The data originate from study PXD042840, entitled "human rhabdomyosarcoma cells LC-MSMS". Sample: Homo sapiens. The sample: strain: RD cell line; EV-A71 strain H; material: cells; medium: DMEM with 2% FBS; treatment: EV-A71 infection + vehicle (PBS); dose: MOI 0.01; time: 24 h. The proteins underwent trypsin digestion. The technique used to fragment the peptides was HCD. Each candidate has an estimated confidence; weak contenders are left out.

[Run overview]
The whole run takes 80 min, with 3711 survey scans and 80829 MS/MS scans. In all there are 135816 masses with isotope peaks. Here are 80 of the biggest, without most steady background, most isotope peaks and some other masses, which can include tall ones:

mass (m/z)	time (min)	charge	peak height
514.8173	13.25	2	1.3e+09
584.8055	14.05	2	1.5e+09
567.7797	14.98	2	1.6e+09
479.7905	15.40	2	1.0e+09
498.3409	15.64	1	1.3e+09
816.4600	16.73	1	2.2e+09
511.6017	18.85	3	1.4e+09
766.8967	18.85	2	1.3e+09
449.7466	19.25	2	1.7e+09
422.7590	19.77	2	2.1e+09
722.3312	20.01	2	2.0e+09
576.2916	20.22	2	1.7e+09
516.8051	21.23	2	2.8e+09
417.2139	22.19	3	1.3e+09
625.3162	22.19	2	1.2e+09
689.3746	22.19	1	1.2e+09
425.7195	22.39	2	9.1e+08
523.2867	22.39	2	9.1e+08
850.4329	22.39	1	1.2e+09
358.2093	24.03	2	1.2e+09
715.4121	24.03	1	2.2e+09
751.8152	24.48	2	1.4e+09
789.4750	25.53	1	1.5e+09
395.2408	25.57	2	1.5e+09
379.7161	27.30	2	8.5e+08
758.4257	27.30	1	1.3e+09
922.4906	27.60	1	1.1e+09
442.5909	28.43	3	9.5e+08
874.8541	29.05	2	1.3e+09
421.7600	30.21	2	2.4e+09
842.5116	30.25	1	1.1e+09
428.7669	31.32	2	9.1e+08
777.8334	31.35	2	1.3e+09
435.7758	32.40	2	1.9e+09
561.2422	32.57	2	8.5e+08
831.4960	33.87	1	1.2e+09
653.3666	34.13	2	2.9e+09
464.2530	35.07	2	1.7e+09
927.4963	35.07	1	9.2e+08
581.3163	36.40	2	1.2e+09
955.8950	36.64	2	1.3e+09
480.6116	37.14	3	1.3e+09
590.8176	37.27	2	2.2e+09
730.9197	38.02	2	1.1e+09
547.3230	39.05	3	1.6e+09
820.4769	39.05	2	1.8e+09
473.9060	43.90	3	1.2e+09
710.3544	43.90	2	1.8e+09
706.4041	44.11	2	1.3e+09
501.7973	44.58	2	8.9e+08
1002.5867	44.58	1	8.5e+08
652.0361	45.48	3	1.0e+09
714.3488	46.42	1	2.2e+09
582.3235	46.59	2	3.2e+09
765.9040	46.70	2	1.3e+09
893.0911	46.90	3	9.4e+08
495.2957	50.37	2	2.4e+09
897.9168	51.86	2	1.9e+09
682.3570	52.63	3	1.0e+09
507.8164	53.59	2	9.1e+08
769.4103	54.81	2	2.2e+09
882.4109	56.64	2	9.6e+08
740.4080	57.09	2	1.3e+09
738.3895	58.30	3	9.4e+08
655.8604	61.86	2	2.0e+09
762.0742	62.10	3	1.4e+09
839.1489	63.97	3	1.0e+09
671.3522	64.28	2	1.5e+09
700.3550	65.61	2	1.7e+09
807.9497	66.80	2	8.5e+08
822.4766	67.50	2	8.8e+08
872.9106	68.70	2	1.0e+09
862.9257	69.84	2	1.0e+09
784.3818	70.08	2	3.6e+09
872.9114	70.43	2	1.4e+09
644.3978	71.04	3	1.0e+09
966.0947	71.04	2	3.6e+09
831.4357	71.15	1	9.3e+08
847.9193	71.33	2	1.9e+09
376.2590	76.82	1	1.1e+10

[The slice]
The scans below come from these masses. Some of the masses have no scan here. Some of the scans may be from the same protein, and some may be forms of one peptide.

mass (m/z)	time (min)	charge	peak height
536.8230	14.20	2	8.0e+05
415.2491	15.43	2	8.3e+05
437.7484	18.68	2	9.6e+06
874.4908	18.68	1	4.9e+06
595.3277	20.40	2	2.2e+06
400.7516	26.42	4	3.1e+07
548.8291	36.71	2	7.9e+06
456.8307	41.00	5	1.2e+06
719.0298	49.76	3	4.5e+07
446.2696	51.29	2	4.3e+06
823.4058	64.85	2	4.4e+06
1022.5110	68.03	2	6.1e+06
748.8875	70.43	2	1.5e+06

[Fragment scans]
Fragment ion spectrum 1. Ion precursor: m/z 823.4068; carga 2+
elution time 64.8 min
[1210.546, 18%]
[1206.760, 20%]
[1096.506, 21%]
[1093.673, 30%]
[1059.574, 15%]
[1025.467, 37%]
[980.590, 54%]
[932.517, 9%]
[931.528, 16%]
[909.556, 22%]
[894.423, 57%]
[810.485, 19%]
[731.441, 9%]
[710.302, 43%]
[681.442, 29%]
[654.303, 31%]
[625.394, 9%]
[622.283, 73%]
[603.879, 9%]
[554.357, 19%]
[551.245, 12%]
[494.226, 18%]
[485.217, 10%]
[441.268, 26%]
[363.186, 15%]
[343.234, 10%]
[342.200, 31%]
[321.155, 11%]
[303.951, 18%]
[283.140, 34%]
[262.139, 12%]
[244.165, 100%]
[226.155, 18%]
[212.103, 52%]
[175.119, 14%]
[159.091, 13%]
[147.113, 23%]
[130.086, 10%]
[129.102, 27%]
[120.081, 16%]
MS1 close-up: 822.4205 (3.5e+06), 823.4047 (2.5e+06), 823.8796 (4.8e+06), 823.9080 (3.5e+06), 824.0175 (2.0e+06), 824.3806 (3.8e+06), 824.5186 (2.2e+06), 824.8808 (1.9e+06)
Explained peaks:
- 147.113: y1+ +K
- 244.165: y2+ +P
- 343.234: y3+ +V
- 731.441: y6+ +LQF
- 931.528: y8+ +EA
- 1059.574: y9+ +Q
- 129.102: y1-H2O+
- 130.086: y1-NH3+
- 226.155: y2-H2O+
- 120.081: immonium F
- 159.091: immonium W
Rank 1: NN(deam)GNWQEALQFVPK [80%]; or N(deam)NGNWQEALQFVPK [10%]
The peaks do not settle the modification site.
From: tRNA methyltransferase 10 homolog C (TRMT10C, Q7L0Y3)

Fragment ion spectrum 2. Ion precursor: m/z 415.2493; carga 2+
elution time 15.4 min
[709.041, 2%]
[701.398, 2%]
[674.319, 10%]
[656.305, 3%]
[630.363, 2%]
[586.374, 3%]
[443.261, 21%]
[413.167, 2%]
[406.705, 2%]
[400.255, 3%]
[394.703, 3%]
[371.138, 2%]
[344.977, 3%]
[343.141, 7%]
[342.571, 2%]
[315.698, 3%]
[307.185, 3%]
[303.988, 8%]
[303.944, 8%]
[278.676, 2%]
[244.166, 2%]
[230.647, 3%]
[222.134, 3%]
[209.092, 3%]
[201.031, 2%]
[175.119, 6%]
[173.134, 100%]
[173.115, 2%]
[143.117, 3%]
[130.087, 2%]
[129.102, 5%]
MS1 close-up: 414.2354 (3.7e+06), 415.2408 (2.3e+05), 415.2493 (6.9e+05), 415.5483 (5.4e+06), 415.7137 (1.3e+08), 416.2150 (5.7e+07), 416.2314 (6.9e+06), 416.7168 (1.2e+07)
Explained peaks: -
Rank 1: not identified

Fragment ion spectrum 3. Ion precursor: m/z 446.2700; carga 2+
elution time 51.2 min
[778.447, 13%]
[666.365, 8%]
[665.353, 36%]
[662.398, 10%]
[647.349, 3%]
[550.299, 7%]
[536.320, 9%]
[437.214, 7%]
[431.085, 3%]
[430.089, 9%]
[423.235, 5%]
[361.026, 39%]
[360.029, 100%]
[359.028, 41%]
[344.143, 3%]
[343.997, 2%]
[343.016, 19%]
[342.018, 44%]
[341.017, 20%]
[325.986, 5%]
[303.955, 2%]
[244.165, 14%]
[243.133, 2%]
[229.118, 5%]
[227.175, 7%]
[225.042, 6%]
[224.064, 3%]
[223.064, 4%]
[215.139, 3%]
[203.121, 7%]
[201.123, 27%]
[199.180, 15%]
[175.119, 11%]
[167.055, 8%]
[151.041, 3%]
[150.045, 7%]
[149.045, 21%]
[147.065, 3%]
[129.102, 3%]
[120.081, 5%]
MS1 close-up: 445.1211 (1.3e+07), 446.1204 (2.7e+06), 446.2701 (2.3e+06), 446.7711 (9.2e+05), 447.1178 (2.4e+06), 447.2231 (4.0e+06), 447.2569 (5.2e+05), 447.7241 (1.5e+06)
Explained peaks:
- 175.119: y1+ +R
- 536.320: y4+ +TFL
- 778.447: y6+ +LE
- 227.175: b2+ +LL
- 647.349: y5-H2O+
- 199.180: a2+
- 120.081: immonium F
Rank 1: LLETFLR [90%]
From: XK-related protein 7 (XKR7, Q5GH72)

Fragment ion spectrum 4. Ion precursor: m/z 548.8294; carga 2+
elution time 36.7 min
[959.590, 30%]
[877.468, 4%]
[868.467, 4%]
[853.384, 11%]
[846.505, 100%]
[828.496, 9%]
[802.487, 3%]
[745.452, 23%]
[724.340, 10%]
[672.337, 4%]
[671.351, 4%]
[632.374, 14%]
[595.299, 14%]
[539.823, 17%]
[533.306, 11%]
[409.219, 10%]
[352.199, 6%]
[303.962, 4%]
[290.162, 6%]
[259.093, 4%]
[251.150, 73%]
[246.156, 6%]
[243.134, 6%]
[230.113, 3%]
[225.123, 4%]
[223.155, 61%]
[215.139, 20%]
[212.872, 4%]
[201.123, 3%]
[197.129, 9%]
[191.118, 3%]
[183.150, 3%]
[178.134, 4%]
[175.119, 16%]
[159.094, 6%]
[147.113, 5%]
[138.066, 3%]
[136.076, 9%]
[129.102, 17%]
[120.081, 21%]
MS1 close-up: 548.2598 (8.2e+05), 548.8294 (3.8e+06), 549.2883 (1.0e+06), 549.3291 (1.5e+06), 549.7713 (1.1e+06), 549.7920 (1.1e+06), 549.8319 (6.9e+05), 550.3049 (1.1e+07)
Explained peaks:
- 175.119: y1+ +R
- 533.306: y5+
- 632.374: y6+ +V
- 745.452: y7+ +I
- 846.505: y8+ +T
- 959.590: y9+ +L
- 251.150: b2+ +HL
- 352.199: b3+ +T
- 828.496: y8-H2O+
- 223.155: a2+
- 539.823: prec-H2O++
- 197.129: int(LT-H2O)
- 201.123: int(SL)
- 215.139: int(LT)
Rank 1: HLTIVSLASR [99%]
From: COP9 signalosome complex subunit 7b (COPS7B, Q9H9Q2)
Likely interfering peptide: ELEEWYAR (2+, m/z 548.26): b2+ 243.134, y2+ 246.156, y3+ 409.219, y4+ 595.299, y5+ 724.340, y6+ 853.384

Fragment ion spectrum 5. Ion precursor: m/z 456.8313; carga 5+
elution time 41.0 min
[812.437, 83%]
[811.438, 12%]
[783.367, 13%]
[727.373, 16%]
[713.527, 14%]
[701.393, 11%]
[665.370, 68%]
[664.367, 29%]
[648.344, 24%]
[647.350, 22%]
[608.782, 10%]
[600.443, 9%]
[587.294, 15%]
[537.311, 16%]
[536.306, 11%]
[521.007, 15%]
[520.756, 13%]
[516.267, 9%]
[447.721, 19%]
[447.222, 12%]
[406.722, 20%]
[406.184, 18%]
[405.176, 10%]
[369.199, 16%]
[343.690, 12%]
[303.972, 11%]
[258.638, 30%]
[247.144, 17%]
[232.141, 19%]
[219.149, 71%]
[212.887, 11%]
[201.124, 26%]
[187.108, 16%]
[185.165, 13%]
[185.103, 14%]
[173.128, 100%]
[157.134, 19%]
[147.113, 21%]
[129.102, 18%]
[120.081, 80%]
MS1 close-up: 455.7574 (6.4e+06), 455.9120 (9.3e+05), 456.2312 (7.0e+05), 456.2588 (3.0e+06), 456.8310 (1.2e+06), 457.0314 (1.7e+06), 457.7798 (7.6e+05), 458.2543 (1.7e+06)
Explained peaks:
- 232.141: y2+ +GR
- 369.199: y3+ +H
- 185.103: y3++
- 516.267: y4+ +F
- 258.638: y4++
- 608.782: y10++
- 406.184: y10+++
- 201.124: b2+ +SI
- 173.128: a2+
- 120.081: immonium F
Rank 1: SIAADHKDLIHDVSFDFHGR [90%]
From: Nucleoporin SEH1 (SEH1L, Q96EE3)

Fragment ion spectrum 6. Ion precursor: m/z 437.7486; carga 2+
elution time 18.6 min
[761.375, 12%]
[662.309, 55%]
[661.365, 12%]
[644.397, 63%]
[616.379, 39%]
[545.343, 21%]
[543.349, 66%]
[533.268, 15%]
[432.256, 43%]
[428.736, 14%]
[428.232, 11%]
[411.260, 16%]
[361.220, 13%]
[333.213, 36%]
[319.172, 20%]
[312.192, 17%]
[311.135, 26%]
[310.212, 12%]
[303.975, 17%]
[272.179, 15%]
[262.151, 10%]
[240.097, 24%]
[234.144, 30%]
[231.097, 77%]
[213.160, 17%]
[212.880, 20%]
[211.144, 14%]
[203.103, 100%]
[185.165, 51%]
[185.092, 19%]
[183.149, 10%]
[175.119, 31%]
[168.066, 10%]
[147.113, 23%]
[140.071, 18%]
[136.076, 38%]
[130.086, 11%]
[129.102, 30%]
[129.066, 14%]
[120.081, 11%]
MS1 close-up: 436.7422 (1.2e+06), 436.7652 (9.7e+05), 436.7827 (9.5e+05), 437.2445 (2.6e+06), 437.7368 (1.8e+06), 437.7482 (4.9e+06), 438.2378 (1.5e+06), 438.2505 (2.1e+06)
Explained peaks:
- 147.113: y1+ +K
- 234.144: y2+ +S
- 333.213: y3+ +V
- 543.349: y5+ +PI
- 272.179: y5++
- 644.397: y6+ +T
- 231.097: b2+ +TE
- 129.102: y1-H2O+
- 130.086: y1-NH3+
- 203.103: a2+
- 183.149: int(PI-CO)
- 185.165: int(IV-CO)
- 211.144: int(PI)
- 213.160: int(IV)
- 310.212: int(PIV)
- 312.192: int(TPI)
- 411.260: int(TPIV)
Rank 1: TETPIVSK [99%]
From: Vesicle-associated membrane protein-associated protein B/C (VAPB, O95292)

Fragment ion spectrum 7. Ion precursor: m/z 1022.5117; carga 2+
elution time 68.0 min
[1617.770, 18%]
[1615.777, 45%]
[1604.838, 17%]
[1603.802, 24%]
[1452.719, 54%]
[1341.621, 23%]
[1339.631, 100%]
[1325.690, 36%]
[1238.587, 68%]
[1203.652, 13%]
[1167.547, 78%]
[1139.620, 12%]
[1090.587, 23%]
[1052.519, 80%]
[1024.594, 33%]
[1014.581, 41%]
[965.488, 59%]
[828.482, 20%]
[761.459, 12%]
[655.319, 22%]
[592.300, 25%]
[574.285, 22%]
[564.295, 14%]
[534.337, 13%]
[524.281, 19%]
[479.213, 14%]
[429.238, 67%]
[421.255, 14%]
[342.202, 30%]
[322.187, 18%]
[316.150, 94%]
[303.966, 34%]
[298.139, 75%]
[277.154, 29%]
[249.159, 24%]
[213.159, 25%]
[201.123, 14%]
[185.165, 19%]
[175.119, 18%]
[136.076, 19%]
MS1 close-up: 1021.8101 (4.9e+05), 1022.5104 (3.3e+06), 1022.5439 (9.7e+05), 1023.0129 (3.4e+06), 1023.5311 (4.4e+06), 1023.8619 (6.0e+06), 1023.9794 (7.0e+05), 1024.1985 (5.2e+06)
Explained peaks:
- 175.119: y1+ +R
- 322.187: y2+ +F
- 524.281: y4+ +TT
- 655.319: y5+ +M
- 965.488: y8+ +PNV
- 1052.519: y9+ +S
- 1167.547: y10+ +D
- 1238.587: y11+ +A
- 1339.631: y12+ +T
- 1452.719: y13+ +L
- 1615.777: y14+ +Y
- 316.150: b3+ +DSI
- 429.238: b4+ +I
- 592.300: b5+ +Y
- 298.139: b3-H2O+
- 574.285: b5-H2O+
- 201.123: int(SI)
- 249.159: int(IY-CO)
- 277.154: int(IY)
- 136.076: immonium Y
Rank 1: DSIIYLTADSPNVMTTFR [99%]
From: tRNA methyltransferase 10 homolog C (TRMT10C, Q7L0Y3)

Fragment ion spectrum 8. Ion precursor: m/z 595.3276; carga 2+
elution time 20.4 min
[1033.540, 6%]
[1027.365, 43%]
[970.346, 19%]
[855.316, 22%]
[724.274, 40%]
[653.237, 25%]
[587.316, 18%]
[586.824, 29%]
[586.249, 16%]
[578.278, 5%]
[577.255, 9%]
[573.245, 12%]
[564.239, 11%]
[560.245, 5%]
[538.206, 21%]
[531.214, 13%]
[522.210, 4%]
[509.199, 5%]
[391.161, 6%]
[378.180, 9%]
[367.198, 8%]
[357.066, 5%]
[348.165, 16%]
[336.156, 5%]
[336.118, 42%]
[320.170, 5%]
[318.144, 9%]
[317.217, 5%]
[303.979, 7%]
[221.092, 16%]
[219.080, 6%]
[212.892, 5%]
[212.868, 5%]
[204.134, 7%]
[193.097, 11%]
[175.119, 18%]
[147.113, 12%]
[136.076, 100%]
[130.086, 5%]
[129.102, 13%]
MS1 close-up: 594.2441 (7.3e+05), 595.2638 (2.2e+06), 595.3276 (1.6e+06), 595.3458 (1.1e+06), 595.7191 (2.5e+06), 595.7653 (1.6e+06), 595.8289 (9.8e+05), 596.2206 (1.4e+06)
Explained peaks:
- 175.119: y1+ +R
- 1033.540: y8+
Rank 1: RLFEQNVQR [90%]
From: NEDD8-conjugating enzyme Ubc12 (UBE2M, P61081)

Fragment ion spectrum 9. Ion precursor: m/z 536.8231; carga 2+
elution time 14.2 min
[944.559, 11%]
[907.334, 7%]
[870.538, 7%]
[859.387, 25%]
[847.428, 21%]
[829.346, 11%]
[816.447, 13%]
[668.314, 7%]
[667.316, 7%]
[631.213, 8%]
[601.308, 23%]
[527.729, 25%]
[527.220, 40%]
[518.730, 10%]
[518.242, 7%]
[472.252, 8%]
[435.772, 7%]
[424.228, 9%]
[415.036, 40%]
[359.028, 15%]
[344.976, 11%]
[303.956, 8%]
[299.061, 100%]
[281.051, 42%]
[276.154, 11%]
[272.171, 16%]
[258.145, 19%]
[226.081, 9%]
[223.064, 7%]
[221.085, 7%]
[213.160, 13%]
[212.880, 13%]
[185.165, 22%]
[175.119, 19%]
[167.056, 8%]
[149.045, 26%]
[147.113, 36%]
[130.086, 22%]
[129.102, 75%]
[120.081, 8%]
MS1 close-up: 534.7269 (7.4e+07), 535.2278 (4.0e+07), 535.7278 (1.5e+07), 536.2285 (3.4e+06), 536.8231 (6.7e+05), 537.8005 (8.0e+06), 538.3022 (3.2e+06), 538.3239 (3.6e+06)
Explained peaks:
- 147.113: y1+ +K
- 944.559: y8+
- 258.145: b2+ +KE
- 129.102: y1-H2O+
- 130.086: y1-NH3+
Rank 1: KEVQQLTVK [55%]

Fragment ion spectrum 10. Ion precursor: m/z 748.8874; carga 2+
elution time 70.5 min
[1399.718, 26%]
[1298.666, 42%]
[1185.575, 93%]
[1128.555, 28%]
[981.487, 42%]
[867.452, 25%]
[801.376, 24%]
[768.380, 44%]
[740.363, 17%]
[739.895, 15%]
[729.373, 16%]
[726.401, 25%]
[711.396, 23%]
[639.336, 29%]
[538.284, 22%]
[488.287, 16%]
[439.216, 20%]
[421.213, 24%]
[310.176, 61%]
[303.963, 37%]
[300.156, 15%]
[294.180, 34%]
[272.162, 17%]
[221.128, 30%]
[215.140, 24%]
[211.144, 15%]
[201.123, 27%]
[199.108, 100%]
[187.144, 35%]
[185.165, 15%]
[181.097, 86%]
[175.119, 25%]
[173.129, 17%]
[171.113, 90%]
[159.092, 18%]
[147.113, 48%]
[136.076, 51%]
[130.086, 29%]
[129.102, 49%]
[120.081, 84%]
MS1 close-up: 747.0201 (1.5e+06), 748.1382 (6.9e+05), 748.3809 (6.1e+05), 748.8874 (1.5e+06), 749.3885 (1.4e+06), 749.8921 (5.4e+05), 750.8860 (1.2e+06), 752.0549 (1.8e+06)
Explained peaks:
- 147.113: y1+ +K
- 310.176: y2+ +Y
- 439.216: y3+ +E
- 538.284: y4+ +V
- 639.336: y5+ +T
- 768.380: y6+ +E
- 867.452: y7+ +V
- 981.487: y8+ +N
- 1128.555: y9+ +F
- 1185.575: y10+ +G
- 1298.666: y11+ +I
- 1399.718: y12+ +T
- 199.108: b2+ +PT
- 129.102: y1-H2O+
- 130.086: y1-NH3+
- 421.213: y3-H2O+
- 181.097: b2-H2O+
- 294.180: b3-H2O+
- 171.113: a2+
- 740.363: prec-NH3++
- 173.129: int(TV-CO)
- 187.144: int(TI-CO)
- 201.123: int(TV)
- 215.140: int(TI)
- 272.162: int(TIG)
- 120.081: immonium F
- 136.076: immonium Y
Rank 1: PTIGFNVETVEYK [99%]
From: ADP-ribosylation factor 4 (ARF4, P18085) (or a close relative)

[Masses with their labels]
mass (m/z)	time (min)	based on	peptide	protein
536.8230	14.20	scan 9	KEVQQLTVK (uncertain)	-
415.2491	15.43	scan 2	no label	-
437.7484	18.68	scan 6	TETPIVSK	VAPB
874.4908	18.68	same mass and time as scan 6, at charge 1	TETPIVSK	VAPB
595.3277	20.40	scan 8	RLFEQNVQR	UBE2M
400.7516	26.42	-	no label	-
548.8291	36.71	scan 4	HLTIVSLASR	COPS7B
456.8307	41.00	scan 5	SIAADHKDLIHDVSFDFHGR	SEH1L
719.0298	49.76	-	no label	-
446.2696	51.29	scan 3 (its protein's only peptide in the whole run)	LLETFLR	XKR7 (rests on one peptide)
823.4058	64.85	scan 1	NN(deam)GNWQEALQFVPK (site uncertain)	TRMT10C
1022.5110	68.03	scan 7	DSIIYLTADSPNVMTTFR	TRMT10C
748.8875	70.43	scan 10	PTIGFNVETVEYK	ARF4 (or a close relative)

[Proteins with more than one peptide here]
- Scans 1 and 7: 2 peptides of tRNA methyltransferase 10 homolog C (TRMT10C, Q7L0Y3). These scans cover residues 285-302 and 365-378 of its 403 residues.